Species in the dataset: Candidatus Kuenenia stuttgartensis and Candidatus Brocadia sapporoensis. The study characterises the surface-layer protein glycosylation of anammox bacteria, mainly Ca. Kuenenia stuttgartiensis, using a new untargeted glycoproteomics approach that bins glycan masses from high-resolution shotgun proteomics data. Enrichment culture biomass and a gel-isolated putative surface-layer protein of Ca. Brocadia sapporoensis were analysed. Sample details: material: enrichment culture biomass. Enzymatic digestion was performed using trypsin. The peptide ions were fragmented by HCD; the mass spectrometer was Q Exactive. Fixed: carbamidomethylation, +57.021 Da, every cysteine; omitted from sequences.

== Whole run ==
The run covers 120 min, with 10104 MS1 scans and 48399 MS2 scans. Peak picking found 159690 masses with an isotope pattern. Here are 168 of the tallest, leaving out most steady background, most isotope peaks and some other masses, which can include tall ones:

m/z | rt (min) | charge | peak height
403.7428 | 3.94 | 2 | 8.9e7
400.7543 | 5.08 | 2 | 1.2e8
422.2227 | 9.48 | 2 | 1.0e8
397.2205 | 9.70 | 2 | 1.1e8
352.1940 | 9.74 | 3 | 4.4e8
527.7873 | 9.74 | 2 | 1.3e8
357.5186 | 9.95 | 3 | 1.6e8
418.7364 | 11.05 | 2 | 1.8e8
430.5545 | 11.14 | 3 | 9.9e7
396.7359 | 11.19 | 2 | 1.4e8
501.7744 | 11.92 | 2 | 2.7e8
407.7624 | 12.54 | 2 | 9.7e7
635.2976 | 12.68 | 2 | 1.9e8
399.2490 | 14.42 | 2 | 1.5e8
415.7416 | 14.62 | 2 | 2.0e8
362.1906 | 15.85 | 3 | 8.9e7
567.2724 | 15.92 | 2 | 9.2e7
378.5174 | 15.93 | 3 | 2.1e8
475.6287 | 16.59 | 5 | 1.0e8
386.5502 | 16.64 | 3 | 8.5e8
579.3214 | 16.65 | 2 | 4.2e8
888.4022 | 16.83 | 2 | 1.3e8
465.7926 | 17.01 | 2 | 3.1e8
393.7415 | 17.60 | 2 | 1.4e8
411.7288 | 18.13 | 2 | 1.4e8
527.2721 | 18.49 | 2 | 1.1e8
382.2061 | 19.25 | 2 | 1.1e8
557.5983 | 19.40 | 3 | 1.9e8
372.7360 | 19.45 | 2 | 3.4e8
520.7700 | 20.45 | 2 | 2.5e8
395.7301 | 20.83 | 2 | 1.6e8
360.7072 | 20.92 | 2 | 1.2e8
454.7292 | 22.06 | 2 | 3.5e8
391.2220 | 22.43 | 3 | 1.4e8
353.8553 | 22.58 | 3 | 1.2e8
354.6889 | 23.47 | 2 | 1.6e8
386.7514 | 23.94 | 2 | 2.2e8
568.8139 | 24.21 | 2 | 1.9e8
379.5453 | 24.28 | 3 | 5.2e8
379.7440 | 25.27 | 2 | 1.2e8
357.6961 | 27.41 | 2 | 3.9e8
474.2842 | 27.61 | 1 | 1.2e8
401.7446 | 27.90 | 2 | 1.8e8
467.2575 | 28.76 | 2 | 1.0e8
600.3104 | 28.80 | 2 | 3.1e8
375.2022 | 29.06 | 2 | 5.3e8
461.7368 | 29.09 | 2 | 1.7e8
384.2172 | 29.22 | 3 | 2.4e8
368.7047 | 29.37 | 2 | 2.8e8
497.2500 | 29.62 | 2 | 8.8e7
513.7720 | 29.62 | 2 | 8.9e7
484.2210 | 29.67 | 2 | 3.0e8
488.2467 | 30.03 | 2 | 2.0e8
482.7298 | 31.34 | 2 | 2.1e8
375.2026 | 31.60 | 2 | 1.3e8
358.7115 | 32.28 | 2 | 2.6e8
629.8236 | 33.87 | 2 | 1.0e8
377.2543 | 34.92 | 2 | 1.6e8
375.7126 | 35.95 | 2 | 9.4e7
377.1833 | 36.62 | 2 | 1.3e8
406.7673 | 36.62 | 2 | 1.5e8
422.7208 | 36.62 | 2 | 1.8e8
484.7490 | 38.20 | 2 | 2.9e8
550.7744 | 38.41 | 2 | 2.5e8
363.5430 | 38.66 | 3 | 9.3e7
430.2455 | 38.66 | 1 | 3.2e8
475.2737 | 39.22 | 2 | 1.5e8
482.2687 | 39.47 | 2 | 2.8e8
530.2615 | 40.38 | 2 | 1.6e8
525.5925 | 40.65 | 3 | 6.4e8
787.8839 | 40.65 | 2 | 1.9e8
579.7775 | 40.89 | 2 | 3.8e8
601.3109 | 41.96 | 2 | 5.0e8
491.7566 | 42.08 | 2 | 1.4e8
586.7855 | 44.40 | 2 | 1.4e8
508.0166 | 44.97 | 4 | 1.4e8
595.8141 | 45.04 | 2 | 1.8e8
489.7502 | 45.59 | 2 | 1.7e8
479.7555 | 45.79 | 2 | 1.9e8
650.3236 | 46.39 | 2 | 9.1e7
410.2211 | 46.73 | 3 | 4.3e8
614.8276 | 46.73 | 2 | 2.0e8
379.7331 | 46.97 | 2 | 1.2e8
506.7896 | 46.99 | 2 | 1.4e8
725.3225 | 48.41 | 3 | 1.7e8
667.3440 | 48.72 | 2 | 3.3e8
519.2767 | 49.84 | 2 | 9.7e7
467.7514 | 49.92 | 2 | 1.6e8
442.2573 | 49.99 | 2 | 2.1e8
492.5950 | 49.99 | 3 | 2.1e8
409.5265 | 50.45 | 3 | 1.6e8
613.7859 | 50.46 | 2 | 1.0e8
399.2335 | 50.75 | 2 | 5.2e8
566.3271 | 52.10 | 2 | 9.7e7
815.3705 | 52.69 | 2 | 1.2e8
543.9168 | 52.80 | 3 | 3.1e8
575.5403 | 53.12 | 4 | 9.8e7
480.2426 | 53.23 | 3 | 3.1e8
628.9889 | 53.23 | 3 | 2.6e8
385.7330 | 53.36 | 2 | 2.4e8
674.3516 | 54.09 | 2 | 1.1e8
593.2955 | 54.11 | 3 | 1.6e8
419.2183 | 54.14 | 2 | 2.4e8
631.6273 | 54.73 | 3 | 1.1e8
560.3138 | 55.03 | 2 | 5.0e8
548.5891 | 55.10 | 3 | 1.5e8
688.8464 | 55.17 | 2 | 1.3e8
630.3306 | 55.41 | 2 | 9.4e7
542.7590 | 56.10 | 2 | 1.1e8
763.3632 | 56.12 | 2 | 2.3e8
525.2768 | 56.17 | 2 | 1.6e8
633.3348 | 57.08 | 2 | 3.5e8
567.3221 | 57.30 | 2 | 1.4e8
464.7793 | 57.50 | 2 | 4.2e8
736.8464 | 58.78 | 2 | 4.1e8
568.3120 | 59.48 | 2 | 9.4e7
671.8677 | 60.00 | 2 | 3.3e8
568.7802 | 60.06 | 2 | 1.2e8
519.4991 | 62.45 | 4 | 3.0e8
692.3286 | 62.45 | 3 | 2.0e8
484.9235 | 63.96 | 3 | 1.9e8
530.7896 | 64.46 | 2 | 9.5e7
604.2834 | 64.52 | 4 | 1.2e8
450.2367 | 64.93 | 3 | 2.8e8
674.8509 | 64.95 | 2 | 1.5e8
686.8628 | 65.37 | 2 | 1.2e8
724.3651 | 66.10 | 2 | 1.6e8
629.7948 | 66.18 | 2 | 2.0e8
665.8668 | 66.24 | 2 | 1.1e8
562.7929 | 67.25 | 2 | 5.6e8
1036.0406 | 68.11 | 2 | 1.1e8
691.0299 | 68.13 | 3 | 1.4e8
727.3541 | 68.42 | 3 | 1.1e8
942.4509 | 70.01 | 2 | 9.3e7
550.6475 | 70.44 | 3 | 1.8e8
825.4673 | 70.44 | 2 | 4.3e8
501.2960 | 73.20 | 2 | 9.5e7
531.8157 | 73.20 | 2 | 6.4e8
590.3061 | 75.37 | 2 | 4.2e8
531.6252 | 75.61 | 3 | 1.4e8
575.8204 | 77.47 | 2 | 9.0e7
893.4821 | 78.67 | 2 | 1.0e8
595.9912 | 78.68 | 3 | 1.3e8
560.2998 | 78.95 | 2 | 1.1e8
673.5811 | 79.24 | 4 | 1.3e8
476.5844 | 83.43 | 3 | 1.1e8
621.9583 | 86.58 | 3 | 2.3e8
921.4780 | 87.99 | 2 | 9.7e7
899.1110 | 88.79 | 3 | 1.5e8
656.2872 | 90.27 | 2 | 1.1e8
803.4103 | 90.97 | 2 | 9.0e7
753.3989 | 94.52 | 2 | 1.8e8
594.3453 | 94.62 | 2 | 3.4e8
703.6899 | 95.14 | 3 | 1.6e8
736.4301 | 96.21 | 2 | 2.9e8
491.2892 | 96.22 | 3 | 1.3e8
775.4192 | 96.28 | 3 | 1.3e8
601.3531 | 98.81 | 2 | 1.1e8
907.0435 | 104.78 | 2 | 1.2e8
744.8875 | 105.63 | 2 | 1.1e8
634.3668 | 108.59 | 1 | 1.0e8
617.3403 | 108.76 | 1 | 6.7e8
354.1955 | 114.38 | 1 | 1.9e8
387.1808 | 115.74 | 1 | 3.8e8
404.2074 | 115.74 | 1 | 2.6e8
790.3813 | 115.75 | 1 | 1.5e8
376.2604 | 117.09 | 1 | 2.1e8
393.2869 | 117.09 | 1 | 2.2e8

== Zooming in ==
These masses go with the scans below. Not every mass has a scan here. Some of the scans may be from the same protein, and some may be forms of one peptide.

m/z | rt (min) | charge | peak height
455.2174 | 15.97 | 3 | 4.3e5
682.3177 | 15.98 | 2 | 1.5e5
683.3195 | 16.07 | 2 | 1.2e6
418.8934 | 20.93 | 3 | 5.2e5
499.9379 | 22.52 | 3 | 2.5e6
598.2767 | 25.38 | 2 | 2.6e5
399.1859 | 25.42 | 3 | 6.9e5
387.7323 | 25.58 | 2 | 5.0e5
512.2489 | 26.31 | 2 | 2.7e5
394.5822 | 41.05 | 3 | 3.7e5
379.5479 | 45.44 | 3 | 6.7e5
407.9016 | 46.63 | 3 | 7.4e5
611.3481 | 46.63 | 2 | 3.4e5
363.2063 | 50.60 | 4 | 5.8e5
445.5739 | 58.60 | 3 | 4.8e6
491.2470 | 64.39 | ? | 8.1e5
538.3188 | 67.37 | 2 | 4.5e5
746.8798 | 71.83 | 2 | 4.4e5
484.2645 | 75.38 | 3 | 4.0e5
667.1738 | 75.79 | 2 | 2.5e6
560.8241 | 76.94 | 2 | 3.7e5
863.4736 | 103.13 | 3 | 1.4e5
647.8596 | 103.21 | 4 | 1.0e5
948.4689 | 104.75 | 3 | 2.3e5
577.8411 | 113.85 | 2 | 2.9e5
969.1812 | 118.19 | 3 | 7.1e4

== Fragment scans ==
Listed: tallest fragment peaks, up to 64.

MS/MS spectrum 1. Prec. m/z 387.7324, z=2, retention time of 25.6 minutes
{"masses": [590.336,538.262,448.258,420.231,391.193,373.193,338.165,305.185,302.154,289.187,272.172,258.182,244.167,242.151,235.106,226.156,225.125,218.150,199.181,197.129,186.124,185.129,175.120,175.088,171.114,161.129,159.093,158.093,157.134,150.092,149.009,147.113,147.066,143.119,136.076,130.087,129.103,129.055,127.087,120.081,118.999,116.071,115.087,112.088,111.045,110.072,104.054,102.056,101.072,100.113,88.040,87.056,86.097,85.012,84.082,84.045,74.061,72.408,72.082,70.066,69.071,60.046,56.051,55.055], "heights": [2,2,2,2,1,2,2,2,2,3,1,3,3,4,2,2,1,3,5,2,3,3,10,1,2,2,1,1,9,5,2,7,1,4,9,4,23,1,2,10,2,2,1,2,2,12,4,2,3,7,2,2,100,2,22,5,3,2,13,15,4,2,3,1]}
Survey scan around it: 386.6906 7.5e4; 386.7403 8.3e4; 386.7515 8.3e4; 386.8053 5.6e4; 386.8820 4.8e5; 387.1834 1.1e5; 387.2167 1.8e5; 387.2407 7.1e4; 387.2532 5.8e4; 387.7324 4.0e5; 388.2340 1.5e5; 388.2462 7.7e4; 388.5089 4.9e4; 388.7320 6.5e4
Candidates:
1. IAGIMAAK (0.99)
Source protein: Cyclic pyranopterin monophosphate synthase (MoaC, Q1PWP2, Kuenenia stuttgartiensis)
Labelled peaks: y1 = 147.113, y2 = 218.150, y3 = 289.187, y4 = 420.231, y6 = 590.336, b2 = 185.129, b3 = 242.151, y1-H2O = 129.103, y1-NH3 = 130.087, a2 = 157.134, int. GIM = 302.154, int. AGIM = 373.193, Imm-K-NH3 = 84.082, Imm-L/I = 86.097, Imm-M = 104.054

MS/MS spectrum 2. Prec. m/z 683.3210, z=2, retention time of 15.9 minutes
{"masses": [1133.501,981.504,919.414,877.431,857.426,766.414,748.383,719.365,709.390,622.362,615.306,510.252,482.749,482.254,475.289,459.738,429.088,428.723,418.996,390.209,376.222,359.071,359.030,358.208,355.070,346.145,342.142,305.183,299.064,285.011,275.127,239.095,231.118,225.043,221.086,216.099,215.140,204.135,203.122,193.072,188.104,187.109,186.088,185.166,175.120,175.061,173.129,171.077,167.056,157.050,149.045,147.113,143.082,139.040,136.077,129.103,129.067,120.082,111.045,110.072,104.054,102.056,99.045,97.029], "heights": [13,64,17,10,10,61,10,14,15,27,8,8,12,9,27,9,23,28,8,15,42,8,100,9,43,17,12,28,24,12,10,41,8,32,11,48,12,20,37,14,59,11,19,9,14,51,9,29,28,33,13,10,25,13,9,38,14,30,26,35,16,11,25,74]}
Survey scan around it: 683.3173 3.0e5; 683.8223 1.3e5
Candidates:
1. MVDVGNKDDTNR via the M+2 peak (0.30)
Source protein: Cyclic pyranopterin monophosphate synthase (MoaC, Q1PWP2, Kuenenia stuttgartiensis), if the peptide is right
Labelled peaks: y1 = 175.120, y3 = 390.209, y8 = 919.414, y10 = 1133.501, b2 = 231.118, b3 = 346.145, a2 = 203.122, Imm-M = 104.054

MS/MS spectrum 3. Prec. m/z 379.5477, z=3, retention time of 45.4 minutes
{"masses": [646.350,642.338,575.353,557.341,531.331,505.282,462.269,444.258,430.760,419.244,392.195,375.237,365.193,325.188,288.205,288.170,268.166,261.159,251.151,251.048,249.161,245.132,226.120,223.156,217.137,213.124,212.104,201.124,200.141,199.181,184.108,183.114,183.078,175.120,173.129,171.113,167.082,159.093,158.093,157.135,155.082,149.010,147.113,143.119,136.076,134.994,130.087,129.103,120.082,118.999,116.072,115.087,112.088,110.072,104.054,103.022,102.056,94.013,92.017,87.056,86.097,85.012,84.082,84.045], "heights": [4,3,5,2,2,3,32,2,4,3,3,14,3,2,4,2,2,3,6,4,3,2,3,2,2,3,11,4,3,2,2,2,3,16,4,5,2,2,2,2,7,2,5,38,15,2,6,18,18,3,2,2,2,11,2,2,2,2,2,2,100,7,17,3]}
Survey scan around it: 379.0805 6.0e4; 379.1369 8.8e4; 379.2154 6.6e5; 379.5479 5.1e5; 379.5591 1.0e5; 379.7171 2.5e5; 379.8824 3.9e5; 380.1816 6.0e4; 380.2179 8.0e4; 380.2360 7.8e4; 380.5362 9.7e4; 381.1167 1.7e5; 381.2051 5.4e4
Candidates:
1. GIPNIHLMNK (0.99)
Source protein: Spore protein YkvP/CgeB glycosyl transferase-like domain-containing protein (kustc0635, Q1PVY5, Kuenenia stuttgartiensis)
Labelled peaks: y1 = 147.113, y2 = 261.159, y3 = 392.195, y4 = 505.282, y5 = 642.338, b2 = 171.113, b3 = 268.166, y1-H2O = 129.103, y1-NH3 = 130.087, a2 = 143.119, int. PN-CO = 184.108, int. PN = 212.104, int. LM-CO = 217.137, int. IH-CO = 223.156, int. LM = 245.132, int. IH = 251.151, int. IPN = 325.188, int. NIH = 365.193, Imm-K-NH3 = 84.082, Imm-L/I = 86.097, Imm-N = 87.056, Imm-M = 104.054, Imm-H = 110.072

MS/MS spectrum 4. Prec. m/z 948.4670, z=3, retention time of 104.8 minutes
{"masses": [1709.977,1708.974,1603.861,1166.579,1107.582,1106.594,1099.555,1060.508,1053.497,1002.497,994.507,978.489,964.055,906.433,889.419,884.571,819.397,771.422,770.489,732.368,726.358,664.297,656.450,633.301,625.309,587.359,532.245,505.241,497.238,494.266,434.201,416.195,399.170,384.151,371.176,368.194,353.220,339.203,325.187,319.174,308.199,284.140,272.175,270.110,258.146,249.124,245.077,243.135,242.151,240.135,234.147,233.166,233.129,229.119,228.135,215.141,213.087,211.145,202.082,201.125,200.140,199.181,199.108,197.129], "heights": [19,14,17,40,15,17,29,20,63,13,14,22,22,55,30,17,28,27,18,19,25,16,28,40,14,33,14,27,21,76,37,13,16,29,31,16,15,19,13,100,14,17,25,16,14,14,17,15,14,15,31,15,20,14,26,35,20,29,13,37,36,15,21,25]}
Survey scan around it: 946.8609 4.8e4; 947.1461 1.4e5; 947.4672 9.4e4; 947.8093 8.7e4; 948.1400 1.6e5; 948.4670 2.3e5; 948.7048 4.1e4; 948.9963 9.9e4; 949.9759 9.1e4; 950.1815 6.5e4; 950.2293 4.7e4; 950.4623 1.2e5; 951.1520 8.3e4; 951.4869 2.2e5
Candidates:
1. LGISVVN[+0.9840]WHVDDFFNPLYTMPYSK (0.65)
2. LGISVVNWHVDDFFN[+0.9840]PLYTMPYSK (0.20)
Source protein: Spore protein YkvP/CgeB glycosyl transferase-like domain-containing protein (kustc0635, Q1PVY5, Kuenenia stuttgartiensis)
Labelled peaks (first sequence): y2 = 234.147, y3 2+ = 199.108, y4 = 494.266, y5 = 625.309, y6 = 726.358, y7 = 889.419, y8 = 1002.497, y9 = 1099.555, b10 = 1106.594, b4-H2O = 353.220, b20-H2O 2+ = 1166.579

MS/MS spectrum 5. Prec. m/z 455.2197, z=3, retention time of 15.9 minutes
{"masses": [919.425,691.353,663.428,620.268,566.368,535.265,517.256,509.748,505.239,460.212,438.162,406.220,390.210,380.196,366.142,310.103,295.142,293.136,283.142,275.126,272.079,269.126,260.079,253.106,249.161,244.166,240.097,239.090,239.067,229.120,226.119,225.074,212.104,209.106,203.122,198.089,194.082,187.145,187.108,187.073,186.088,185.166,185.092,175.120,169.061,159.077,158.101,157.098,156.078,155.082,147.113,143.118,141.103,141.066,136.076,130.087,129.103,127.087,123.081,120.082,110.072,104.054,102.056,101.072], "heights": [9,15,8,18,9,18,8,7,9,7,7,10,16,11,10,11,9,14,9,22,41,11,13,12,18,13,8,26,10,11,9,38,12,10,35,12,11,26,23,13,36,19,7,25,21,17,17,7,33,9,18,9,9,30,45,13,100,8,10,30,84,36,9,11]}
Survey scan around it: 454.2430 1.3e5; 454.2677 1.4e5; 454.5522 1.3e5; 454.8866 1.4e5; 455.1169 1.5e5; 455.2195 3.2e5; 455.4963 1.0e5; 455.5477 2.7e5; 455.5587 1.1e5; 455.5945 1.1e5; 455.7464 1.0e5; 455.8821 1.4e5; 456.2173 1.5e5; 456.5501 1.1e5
Candidates:
1. MVDVGNKDDTNR (0.90)
Source protein: Cyclic pyranopterin monophosphate synthase (MoaC, Q1PWP2, Kuenenia stuttgartiensis)
Labelled peaks: y1 = 175.120, y3 = 390.210, y4 = 505.239, y5 = 620.268, y8 = 919.425, y8 2+ = 460.212, y9 2+ = 509.748, a2 = 203.122, Imm-M = 104.054

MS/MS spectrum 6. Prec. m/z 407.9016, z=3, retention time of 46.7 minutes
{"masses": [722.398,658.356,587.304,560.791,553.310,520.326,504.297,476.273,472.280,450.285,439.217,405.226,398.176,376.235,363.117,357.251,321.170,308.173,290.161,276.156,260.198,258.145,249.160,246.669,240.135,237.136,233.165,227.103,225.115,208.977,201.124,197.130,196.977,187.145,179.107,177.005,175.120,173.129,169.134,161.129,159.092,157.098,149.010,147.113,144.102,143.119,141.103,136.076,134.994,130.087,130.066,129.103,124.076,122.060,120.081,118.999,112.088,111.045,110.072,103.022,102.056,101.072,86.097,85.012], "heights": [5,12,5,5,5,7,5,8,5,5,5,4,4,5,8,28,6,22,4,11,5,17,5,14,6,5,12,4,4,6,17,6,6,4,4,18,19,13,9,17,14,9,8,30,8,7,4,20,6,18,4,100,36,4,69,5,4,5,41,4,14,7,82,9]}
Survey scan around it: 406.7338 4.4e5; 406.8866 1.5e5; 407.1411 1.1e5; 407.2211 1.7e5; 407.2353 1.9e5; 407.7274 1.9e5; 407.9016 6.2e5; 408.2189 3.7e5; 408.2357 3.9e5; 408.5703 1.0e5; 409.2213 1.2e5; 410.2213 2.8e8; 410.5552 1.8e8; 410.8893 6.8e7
Candidates:
1. GLHVLPESLEK (0.99)
Source protein: Spore protein YkvP/CgeB glycosyl transferase-like domain-containing protein (kustc0635, Q1PVY5, Kuenenia stuttgartiensis)
Labelled peaks: y1 = 147.113, y2 = 276.156, y4 = 476.273, b3 = 308.173, b5 = 520.326, y1-H2O = 129.103, y1-NH3 = 130.087, y2-H2O = 258.145, y5-H2O = 587.304, b3-H2O = 290.161, a2 = 143.119, Imm-L/I = 86.097, Imm-E = 102.056, Imm-H = 110.072

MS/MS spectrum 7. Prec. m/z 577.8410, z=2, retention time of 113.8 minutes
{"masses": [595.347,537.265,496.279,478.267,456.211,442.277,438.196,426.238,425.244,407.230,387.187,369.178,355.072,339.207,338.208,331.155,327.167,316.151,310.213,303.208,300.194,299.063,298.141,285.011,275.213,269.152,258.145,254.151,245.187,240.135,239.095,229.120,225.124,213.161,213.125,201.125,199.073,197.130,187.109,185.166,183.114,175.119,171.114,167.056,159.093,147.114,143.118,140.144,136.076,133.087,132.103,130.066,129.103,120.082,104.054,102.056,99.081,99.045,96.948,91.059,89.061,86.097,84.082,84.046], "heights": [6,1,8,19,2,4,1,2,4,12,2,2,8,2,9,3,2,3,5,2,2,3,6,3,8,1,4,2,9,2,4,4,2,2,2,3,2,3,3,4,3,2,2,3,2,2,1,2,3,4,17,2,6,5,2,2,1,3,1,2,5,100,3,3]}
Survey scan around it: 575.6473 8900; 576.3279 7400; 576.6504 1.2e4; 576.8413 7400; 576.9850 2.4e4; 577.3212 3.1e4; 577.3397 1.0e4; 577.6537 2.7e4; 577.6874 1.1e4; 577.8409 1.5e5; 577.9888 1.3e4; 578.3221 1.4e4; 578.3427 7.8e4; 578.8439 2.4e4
Candidates:
1. [-17.0265]-QLISAVESVLL (0.80)
Source protein: Spore protein YkvP/CgeB glycosyl transferase-like domain-containing protein (kustc0635, Q1PVY5, Kuenenia stuttgartiensis), if the peptide is right
Labelled peaks: y1 = 132.103, y2 = 245.187, b2 = 225.124, b3 = 338.208, b4 = 425.244, b5 = 496.279, b6 = 595.347, b4-H2O = 407.230, b5-H2O = 478.267, a1 = 84.046, a2 = 197.130, a3 = 310.213, int. AV-CO = 143.118, int. AV = 171.114, int. IS-H2O = 183.114, int. VL-CO = 185.166, int. SV = 187.109, int. IS = 201.125, int. VL = 213.161, int. VE = 229.120, int. SAV-H2O = 240.135, int. SAV = 258.145, int. VES-H2O = 298.141, int. SVL = 300.194, int. VES = 316.151, int. SAVE = 387.187, Imm-L/I = 86.097, Imm-E = 102.056

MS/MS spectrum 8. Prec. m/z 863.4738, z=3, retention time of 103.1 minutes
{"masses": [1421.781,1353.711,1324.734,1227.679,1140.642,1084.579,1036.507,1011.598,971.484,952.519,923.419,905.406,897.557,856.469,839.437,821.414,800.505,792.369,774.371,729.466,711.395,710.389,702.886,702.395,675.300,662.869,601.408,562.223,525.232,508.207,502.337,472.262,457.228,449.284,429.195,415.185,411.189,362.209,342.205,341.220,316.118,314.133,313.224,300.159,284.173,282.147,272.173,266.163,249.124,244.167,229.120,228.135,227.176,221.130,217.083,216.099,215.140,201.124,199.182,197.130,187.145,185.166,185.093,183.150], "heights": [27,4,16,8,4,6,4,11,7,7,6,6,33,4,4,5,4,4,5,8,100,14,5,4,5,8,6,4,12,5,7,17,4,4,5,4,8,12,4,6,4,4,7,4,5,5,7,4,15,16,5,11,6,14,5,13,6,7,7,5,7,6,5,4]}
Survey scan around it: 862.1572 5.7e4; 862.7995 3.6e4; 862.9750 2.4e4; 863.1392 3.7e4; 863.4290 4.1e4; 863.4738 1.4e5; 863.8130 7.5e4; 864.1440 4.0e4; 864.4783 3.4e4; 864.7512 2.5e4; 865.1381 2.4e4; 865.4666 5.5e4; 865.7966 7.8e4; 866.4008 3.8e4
Candidates:
1. VAGIVEEIRDGVDGLLLEPSELHK (0.90)
Source protein: Similar to glycosyltransferase (kustc0632, Q1PVW8, Kuenenia stuttgartiensis)
Labelled peaks: y2 = 284.173, y6 = 710.389, y7 = 839.437, y8 = 952.519, b3 = 228.135, b4 = 341.220, b13 = 1353.711, y2-H2O = 266.163, y7-H2O = 821.414, a4 = 313.224

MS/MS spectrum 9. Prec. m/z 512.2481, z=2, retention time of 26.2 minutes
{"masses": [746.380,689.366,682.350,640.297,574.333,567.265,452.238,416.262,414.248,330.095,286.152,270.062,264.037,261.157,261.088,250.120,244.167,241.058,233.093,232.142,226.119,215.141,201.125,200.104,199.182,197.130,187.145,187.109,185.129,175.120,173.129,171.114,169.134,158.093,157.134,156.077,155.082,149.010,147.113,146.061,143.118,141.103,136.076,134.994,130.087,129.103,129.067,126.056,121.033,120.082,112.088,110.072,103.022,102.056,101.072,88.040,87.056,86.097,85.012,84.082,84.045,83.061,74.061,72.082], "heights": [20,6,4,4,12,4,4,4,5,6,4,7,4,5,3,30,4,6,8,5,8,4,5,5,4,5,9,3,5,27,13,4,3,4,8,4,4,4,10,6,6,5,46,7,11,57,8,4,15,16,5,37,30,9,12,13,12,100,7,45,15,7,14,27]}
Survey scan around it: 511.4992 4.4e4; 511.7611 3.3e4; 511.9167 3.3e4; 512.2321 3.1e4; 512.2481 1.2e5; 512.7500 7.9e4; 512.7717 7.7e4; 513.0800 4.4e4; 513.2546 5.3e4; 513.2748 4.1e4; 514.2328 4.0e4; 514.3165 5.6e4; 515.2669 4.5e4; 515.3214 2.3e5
Candidates:
1. NYGDSALQR (0.99)
Source protein: Similar to glycosyltransferase (kustc0632, Q1PVW8, Kuenenia stuttgartiensis)
Labelled peaks: y1 = 175.120, y3 = 416.262, y5 = 574.333, y6 = 689.366, y7 = 746.380, y1-NH3 = 158.093, y2-NH3 = 286.152, b2-NH3 = 261.088, a1 = 87.056, a2 = 250.120, Imm-Q-NH3 = 84.045, Imm-L/I = 86.097, Imm-D = 88.040, Imm-Q = 101.072, Imm-R-NH3 = 112.088, Imm-Y = 136.076

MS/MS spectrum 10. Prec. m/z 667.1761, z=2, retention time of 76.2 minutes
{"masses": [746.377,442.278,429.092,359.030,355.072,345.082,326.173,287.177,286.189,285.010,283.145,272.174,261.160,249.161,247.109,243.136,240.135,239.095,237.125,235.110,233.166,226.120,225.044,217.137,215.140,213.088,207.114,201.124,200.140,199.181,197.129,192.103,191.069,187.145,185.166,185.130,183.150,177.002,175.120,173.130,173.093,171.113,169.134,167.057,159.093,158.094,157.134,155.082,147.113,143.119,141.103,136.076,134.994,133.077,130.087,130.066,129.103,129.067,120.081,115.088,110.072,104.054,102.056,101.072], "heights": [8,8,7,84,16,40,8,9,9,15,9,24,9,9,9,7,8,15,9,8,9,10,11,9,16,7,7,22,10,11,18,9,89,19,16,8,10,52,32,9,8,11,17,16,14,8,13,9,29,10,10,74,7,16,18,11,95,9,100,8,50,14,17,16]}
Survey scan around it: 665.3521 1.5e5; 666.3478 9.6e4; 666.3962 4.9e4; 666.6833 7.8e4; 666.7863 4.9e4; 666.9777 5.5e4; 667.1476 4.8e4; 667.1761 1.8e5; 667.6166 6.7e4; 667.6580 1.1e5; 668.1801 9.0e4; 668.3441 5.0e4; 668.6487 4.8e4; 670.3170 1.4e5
Candidates: no reliable match

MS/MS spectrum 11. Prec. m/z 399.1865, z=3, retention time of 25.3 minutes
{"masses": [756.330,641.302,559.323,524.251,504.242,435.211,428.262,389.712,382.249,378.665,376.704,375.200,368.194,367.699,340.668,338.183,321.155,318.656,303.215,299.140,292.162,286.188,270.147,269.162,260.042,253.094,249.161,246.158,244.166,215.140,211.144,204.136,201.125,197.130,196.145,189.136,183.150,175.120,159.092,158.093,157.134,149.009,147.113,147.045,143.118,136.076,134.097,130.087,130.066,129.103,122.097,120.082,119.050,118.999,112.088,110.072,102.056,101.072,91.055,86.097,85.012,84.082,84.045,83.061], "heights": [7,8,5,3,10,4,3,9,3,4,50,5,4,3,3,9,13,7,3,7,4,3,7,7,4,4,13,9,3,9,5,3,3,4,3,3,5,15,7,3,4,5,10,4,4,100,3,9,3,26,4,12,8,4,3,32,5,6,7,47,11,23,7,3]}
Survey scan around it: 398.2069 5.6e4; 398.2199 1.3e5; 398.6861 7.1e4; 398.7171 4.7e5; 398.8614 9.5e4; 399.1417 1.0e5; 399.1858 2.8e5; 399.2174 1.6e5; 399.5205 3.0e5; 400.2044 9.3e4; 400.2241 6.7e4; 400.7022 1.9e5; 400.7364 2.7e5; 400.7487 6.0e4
Candidates:
1. YYLDHEEAR (0.99)
Source protein: Spore protein YkvP/CgeB glycosyl transferase-like domain-containing protein (kustc0635, Q1PVY5, Kuenenia stuttgartiensis)
Labelled peaks: y1 = 175.120, y2 = 246.158, y3 = 375.200, y4 = 504.242, y5 = 641.302, y5 2+ = 321.155, y6 = 756.330, y6 2+ = 378.665, y7 2+ = 435.211, y1-NH3 = 158.093, a2 = 299.140, int. DH = 253.094, Imm-E-H2O = 84.045, Imm-L/I = 86.097, Imm-E = 102.056, Imm-H = 110.072, Imm-R-NH3 = 112.088, Imm-Y = 136.076

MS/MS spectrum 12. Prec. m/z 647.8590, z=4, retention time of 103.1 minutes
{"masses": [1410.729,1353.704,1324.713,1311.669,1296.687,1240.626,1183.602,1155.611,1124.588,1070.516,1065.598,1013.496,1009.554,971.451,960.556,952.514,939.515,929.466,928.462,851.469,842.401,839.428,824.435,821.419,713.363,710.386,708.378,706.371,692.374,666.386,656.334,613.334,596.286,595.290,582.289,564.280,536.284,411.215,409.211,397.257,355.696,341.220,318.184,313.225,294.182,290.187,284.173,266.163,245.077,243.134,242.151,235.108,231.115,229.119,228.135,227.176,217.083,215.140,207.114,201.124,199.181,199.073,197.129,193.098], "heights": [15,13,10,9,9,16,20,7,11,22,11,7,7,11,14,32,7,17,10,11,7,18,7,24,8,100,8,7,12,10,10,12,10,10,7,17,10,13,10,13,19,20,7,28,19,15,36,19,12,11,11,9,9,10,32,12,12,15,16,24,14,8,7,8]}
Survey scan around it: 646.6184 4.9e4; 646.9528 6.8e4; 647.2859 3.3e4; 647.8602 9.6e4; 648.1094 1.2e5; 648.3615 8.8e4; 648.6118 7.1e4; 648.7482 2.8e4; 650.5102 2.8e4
The same neutral mass as scan 8, in a different charge state and at about the same time. Recurring here: scan 8's b3, b4, b13, y2, y6, y7 and y8.
Candidates:
1. VAGIVEEIRDGVDGLLLEPSELHK (0.90)
Source protein: Similar to glycosyltransferase (kustc0632, Q1PVW8, Kuenenia stuttgartiensis)
Labelled peaks: y2 = 284.173, y3 = 397.257, y5 = 613.334, y6 = 710.386, y6 2+ = 355.696, y7 = 839.428, y8 = 952.514, y9 = 1065.598, b3 = 228.135, b4 = 341.220, b13 = 1353.704, b14 = 1410.729, y2-H2O = 266.163, y6-H2O = 692.374, y7-H2O = 821.419, y7-H2O 2+ = 411.215, a4 = 313.225, int. SE-H2O = 199.073, int. LL-CO = 199.181, int. VE-CO = 201.124, int. EI-CO = 215.140, int. SE = 217.083, int. LL = 227.176, int. VE = 229.119, int. AGI = 242.151, int. EI = 243.134, int. PSELH = 564.280
Likely co-fragmented peptide: EFDECSEIGYIWDFK [z=3] - y2 = 294.182, y3 = 409.211, y4 = 595.290, y5 = 708.378, y7 = 928.462

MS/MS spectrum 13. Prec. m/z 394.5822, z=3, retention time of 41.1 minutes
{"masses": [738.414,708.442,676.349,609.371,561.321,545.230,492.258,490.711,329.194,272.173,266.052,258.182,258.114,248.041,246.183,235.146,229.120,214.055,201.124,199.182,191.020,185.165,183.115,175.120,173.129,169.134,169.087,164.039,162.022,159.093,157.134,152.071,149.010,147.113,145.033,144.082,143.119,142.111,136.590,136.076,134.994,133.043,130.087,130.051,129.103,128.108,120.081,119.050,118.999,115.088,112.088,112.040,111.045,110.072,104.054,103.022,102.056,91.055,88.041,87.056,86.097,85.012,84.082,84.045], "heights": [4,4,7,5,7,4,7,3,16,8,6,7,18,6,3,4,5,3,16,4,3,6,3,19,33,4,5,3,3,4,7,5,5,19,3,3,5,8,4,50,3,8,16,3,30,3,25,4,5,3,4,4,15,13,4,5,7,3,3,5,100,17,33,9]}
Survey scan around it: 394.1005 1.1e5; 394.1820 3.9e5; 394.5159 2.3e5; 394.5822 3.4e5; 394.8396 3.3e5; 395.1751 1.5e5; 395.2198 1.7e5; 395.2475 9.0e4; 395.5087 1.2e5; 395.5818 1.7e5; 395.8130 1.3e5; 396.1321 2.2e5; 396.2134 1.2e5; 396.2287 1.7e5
Candidates:
1. VELIRPEVVK (0.60)
Source protein: peptidylprolyl isomerase (surA_1, A0A2C9CDD4, Kuenenia stuttgartiensis), if the peptide is right
Labelled peaks: y1 = 147.113, y2 = 246.183, y3 2+ = 173.129, b2 = 229.120, b6 = 708.442, y1-H2O = 129.103, y1-NH3 = 130.087, a2 = 201.124, Imm-E-H2O = 84.045, Imm-K-NH3 = 84.082, Imm-L/I = 86.097, Imm-E = 102.056, Imm-R-NH3 = 112.088

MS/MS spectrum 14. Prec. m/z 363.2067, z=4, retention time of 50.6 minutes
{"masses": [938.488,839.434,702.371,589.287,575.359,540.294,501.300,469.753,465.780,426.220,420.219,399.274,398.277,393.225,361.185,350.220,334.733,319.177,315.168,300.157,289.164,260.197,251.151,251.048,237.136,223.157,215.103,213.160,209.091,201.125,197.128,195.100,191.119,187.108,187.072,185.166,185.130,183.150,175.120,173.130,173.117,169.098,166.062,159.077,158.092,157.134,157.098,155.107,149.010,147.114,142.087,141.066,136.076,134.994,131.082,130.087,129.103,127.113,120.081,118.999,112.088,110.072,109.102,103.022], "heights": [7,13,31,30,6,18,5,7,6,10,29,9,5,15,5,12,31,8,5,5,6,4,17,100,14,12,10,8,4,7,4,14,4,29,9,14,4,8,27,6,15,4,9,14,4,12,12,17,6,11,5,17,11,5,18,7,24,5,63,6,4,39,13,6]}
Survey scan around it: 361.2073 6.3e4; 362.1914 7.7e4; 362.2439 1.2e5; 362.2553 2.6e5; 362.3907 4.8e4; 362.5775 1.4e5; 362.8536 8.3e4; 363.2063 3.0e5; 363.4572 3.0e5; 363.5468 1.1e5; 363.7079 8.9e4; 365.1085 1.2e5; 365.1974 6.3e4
Candidates:
1. LADVIVHLYHNR (0.99)
Source protein: Similar to glycosyltransferase (kustc0632, Q1PVW8, Kuenenia stuttgartiensis)
Labelled peaks: y1 = 175.120, y2 = 289.164, y3 = 426.220, y4 = 589.287, y5 = 702.371, y6 = 839.434, y6 2+ = 420.219, y7 2+ = 469.753, b2 = 185.130, b3 = 300.157, y1-NH3 = 158.092, a2 = 157.134, int. IVH = 350.220, Imm-H = 110.072, Imm-R-NH3 = 112.088, Imm-Y = 136.076

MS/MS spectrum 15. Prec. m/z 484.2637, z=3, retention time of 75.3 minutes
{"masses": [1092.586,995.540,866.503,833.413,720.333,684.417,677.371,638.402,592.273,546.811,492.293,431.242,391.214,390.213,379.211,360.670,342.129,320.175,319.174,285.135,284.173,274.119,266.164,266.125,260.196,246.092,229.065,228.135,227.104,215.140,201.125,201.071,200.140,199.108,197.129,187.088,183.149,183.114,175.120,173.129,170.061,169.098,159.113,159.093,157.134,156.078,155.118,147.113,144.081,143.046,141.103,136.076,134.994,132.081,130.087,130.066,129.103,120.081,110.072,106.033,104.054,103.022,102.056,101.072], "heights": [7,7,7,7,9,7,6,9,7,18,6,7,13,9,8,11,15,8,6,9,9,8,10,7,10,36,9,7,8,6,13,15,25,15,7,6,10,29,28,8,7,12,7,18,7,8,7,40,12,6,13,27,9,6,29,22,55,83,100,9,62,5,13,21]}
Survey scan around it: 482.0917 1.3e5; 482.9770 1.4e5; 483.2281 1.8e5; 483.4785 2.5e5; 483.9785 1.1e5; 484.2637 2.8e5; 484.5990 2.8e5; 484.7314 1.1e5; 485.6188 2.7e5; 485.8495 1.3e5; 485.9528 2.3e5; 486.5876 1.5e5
Candidates:
1. MNLPEDIHQILK (0.99)
Source protein: Glutamate dehydrogenase (gdh, Q1PVP6, Kuenenia stuttgartiensis)
Labelled peaks: y1 = 147.113, y2 = 260.196, y5 = 638.402, y7 = 866.503, y8 = 995.540, y9 = 1092.586, y9 2+ = 546.811, b2 = 246.092, y1-H2O = 129.103, y1-NH3 = 130.087, b2-NH3 = 229.065, int. PED = 342.129, int. IHQ = 379.211, int. IHQI = 492.293, int. PEDIH = 592.273, int. PEDIHQ = 720.333, Imm-Q = 101.072, Imm-E = 102.056, Imm-M = 104.054, Imm-H = 110.072

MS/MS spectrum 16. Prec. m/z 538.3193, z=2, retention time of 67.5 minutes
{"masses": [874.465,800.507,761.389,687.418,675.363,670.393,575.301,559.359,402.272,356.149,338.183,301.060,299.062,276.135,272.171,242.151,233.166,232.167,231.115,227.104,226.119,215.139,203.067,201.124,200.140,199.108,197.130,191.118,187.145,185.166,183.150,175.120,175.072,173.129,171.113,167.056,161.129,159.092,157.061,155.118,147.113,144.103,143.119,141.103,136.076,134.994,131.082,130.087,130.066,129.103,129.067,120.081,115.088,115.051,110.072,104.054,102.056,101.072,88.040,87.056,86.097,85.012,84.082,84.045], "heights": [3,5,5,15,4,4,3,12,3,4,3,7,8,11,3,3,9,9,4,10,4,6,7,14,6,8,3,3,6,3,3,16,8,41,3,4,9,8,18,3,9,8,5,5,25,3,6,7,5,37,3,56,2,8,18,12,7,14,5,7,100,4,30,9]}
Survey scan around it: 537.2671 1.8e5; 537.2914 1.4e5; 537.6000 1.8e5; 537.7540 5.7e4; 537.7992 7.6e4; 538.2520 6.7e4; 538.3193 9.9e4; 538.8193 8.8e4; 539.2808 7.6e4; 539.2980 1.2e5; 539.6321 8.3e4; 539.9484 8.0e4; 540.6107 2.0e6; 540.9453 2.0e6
Candidates:
1. GAFIQGLITR (0.98)
Source protein: Zinc metalloprotease (KsCSTR_29460, Q1Q5R0, Kuenenia stuttgartiensis)
Labelled peaks: y1 = 175.120, y5 = 559.359, y6 = 687.418, y7 = 800.507, b2 = 129.067, b3 = 276.135, y6-NH3 = 670.393, a2 = 101.072, Imm-Q-NH3 = 84.045, Imm-L/I = 86.097, Imm-F = 120.081

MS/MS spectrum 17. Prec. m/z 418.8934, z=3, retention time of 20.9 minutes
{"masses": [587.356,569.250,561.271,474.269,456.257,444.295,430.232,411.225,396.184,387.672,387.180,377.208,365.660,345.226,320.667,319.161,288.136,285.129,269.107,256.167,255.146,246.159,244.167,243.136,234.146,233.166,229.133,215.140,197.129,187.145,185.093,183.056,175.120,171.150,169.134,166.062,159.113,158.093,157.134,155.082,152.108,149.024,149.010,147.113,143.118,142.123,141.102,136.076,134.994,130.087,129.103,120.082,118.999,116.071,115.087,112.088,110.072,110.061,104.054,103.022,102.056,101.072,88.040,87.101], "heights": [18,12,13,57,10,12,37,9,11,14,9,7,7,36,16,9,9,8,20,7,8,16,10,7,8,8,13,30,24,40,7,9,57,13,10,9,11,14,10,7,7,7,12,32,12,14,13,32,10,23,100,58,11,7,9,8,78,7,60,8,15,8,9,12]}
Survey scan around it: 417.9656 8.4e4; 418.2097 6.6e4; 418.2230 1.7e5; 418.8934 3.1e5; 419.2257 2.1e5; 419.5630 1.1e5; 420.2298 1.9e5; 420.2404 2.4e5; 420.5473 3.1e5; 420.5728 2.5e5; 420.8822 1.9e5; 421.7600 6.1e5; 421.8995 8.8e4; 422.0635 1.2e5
Candidates:
1. MHKGDVLEVAR (0.99)
Source protein: Cyclic pyranopterin monophosphate synthase (MoaC, Q1PWP2, Kuenenia stuttgartiensis)
Labelled peaks: y1 = 175.120, y2 = 246.159, y3 = 345.226, y4 = 474.269, y5 = 587.356, b2 = 269.107, b5 = 569.250, b5 2+ = 285.129, y1-NH3 = 158.093, y2-NH3 = 229.133, y4-H2O = 456.257, Imm-D = 88.040, Imm-E = 102.056, Imm-M = 104.054, Imm-H = 110.072, Imm-R-NH3 = 112.088

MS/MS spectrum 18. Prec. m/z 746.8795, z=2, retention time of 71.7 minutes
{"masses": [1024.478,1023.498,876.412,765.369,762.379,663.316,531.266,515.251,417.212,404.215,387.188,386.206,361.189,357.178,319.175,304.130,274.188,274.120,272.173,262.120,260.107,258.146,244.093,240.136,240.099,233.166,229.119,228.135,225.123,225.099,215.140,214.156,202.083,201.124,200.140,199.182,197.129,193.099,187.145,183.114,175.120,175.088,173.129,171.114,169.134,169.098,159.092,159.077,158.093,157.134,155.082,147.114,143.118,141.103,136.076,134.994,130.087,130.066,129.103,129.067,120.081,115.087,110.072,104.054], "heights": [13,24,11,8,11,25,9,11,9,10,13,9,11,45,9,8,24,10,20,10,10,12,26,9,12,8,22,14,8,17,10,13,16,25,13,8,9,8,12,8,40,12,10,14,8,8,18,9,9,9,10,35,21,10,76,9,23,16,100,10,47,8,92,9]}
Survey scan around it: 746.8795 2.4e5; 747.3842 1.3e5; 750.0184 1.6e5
Candidates:
1. IDQIFNVMQQEK (0.99)
Source protein: Similar to glycosyltransferase (kustc0632, Q1PVW8, Kuenenia stuttgartiensis)
Labelled peaks: y1 = 147.114, y3 = 404.215, y5 = 663.316, y6 = 762.379, y8 = 1023.498, b2 = 229.119, b3 = 357.178, y1-H2O = 129.103, y1-NH3 = 130.087, y2-H2O = 258.146, y3-H2O = 386.206, y3-NH3 = 387.188, y4-NH3 = 515.251, a2 = 201.124, int. FNV = 361.189, Imm-M = 104.054, Imm-F = 120.081

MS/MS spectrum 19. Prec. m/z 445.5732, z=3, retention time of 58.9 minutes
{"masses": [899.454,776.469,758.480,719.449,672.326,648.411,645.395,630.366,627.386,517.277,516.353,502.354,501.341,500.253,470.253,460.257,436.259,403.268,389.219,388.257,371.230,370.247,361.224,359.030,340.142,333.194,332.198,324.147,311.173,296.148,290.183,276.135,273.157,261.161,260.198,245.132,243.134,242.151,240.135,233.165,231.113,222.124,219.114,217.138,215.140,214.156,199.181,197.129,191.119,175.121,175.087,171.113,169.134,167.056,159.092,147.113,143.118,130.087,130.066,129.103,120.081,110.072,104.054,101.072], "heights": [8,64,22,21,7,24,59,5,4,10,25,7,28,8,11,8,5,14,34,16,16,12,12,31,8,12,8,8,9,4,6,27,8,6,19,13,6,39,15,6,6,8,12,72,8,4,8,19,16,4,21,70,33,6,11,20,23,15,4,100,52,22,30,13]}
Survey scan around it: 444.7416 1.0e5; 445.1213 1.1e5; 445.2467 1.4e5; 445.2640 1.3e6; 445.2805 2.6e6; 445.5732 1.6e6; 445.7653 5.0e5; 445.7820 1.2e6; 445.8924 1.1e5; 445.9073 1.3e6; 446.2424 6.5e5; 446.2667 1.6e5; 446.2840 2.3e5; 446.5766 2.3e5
Candidates: unidentified
Several fragments fit a peptide of similar m/z: LGAFLQIK [z=2] - y1 = 147.113, b2 = 171.113, b3 = 242.151, y2 = 260.198, y3 = 388.257, b4 = 389.219, y4 = 501.341, b6 = 630.366, y5 = 648.411, y6 = 719.449, y7 = 776.469

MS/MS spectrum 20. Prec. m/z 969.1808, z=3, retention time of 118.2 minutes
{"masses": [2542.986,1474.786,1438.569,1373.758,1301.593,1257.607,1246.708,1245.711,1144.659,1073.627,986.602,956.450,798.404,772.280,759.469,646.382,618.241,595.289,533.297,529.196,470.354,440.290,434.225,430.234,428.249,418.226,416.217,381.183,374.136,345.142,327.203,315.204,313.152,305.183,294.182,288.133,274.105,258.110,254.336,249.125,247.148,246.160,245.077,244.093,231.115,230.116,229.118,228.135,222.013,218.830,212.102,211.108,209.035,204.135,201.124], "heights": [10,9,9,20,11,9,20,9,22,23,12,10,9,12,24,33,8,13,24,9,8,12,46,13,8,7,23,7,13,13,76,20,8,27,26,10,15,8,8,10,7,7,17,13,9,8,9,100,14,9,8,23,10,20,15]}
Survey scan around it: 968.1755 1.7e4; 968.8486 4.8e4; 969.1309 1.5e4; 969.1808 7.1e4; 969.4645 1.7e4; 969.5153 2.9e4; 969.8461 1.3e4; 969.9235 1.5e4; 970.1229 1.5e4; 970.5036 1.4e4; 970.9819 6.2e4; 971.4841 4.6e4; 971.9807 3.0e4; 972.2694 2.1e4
Candidates: no peptide assigned

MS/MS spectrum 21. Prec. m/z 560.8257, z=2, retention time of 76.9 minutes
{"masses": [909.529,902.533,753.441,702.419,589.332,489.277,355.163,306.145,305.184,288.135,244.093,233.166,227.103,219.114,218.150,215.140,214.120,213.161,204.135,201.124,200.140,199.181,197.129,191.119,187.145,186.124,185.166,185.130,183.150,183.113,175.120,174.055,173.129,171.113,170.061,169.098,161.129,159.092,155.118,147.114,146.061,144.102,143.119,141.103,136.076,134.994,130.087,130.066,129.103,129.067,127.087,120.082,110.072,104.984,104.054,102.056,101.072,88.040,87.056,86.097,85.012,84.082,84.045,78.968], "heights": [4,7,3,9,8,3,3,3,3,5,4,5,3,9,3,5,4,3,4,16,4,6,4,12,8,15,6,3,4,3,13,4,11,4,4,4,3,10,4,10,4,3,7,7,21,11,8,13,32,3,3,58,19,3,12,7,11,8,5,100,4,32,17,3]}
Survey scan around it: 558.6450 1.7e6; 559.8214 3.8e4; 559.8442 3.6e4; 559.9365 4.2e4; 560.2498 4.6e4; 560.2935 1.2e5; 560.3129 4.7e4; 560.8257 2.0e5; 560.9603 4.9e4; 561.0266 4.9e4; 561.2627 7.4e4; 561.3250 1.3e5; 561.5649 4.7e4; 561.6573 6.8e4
Candidates:
1. FASILTEALR (0.99)
Source protein: Methyltransferase domain-containing protein (KsCSTR_13960, Q1Q171, Kuenenia stuttgartiensis)
Labelled peaks: y1 = 175.120, y5 = 589.332, y6 = 702.419, y8 = 902.533, b2 = 219.114, b3 = 306.145, b3-H2O = 288.135, a2 = 191.119, Imm-E-H2O = 84.045, Imm-L/I = 86.097, Imm-E = 102.056, Imm-F = 120.082

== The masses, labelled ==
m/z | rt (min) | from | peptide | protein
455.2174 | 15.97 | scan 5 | MVDVGNKDDTNR | MoaC
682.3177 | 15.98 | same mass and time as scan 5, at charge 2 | MVDVGNKDDTNR | MoaC
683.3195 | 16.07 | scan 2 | MVDVGNKDDTNR via the M+2 peak (only a guess) | MoaC, if the peptide is right
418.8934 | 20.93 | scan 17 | MHKGDVLEVAR | MoaC
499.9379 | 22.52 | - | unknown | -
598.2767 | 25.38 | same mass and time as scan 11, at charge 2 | YYLDHEEAR | Spore protein YkvP/CgeB glycosyl transferase-like domain-containing protein (Q1PVY5)
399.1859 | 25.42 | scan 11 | YYLDHEEAR | Spore protein YkvP/CgeB glycosyl transferase-like domain-containing protein (Q1PVY5)
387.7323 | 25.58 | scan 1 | IAGIMAAK | MoaC
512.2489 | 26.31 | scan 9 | NYGDSALQR | Similar to glycosyltransferase (Q1PVW8)
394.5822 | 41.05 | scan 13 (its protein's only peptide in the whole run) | VELIRPEVVK (uncertain) | peptidylprolyl isomerase (A0A2C9CDD4), if the peptide is right (rests on one peptide)
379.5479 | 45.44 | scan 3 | GIPNIHLMNK | Spore protein YkvP/CgeB glycosyl transferase-like domain-containing protein (Q1PVY5)
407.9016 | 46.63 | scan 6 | GLHVLPESLEK | Spore protein YkvP/CgeB glycosyl transferase-like domain-containing protein (Q1PVY5)
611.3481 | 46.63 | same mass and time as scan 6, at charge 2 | GLHVLPESLEK | Spore protein YkvP/CgeB glycosyl transferase-like domain-containing protein (Q1PVY5)
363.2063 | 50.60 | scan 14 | LADVIVHLYHNR | Similar to glycosyltransferase (Q1PVW8)
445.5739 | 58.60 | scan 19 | unknown | -
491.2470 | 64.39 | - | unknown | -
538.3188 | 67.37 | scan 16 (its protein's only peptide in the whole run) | GAFIQGLITR | Zinc metalloprotease (Q1Q5R0) (rests on one peptide)
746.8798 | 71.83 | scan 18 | IDQIFNVMQQEK | Similar to glycosyltransferase (Q1PVW8)
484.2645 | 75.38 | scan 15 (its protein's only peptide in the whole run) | MNLPEDIHQILK | gdh (rests on one peptide)
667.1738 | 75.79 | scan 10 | unknown | -
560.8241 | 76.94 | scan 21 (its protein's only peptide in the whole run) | FASILTEALR | Methyltransferase domain-containing protein (Q1Q171) (rests on one peptide)
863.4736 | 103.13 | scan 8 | VAGIVEEIRDGVDGLLLEPSELHK | Similar to glycosyltransferase (Q1PVW8)
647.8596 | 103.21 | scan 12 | VAGIVEEIRDGVDGLLLEPSELHK | Similar to glycosyltransferase (Q1PVW8)
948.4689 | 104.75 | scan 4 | LGISVVN[+0.9840]WHVDDFFNPLYTMPYSK (uncertain) | Spore protein YkvP/CgeB glycosyl transferase-like domain-containing protein (Q1PVY5)
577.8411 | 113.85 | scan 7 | [-17.0265]-QLISAVESVLL (uncertain) | Spore protein YkvP/CgeB glycosyl transferase-like domain-containing protein (Q1PVY5), if the peptide is right
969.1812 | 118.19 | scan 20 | unknown | -

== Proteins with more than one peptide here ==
- Scans 1, 5 and 17: 3 peptides of Cyclic pyranopterin monophosphate synthase (MoaC, Q1PWP2, Kuenenia stuttgartiensis). These scans cover residues 32-43 and 66-84 of its 176 residues. Scan 2 may belong here too.
- Scans 3, 4, 6 and 11: 4 peptides of Spore protein YkvP/CgeB glycosyl transferase-like domain-containing protein (kustc0635, Q1PVY5, Kuenenia stuttgartiensis). These scans cover residues 93-103, 107-130, 222-231 and 307-315 of its 349 residues. Scan 7 may belong here too.
- Scans 8, 9, 12, 14 and 18: 4 peptides of Similar to glycosyltransferase (kustc0632, Q1PVW8, Kuenenia stuttgartiensis). These scans cover residues 201-212, 341-376 and 381-389 of its 415 residues.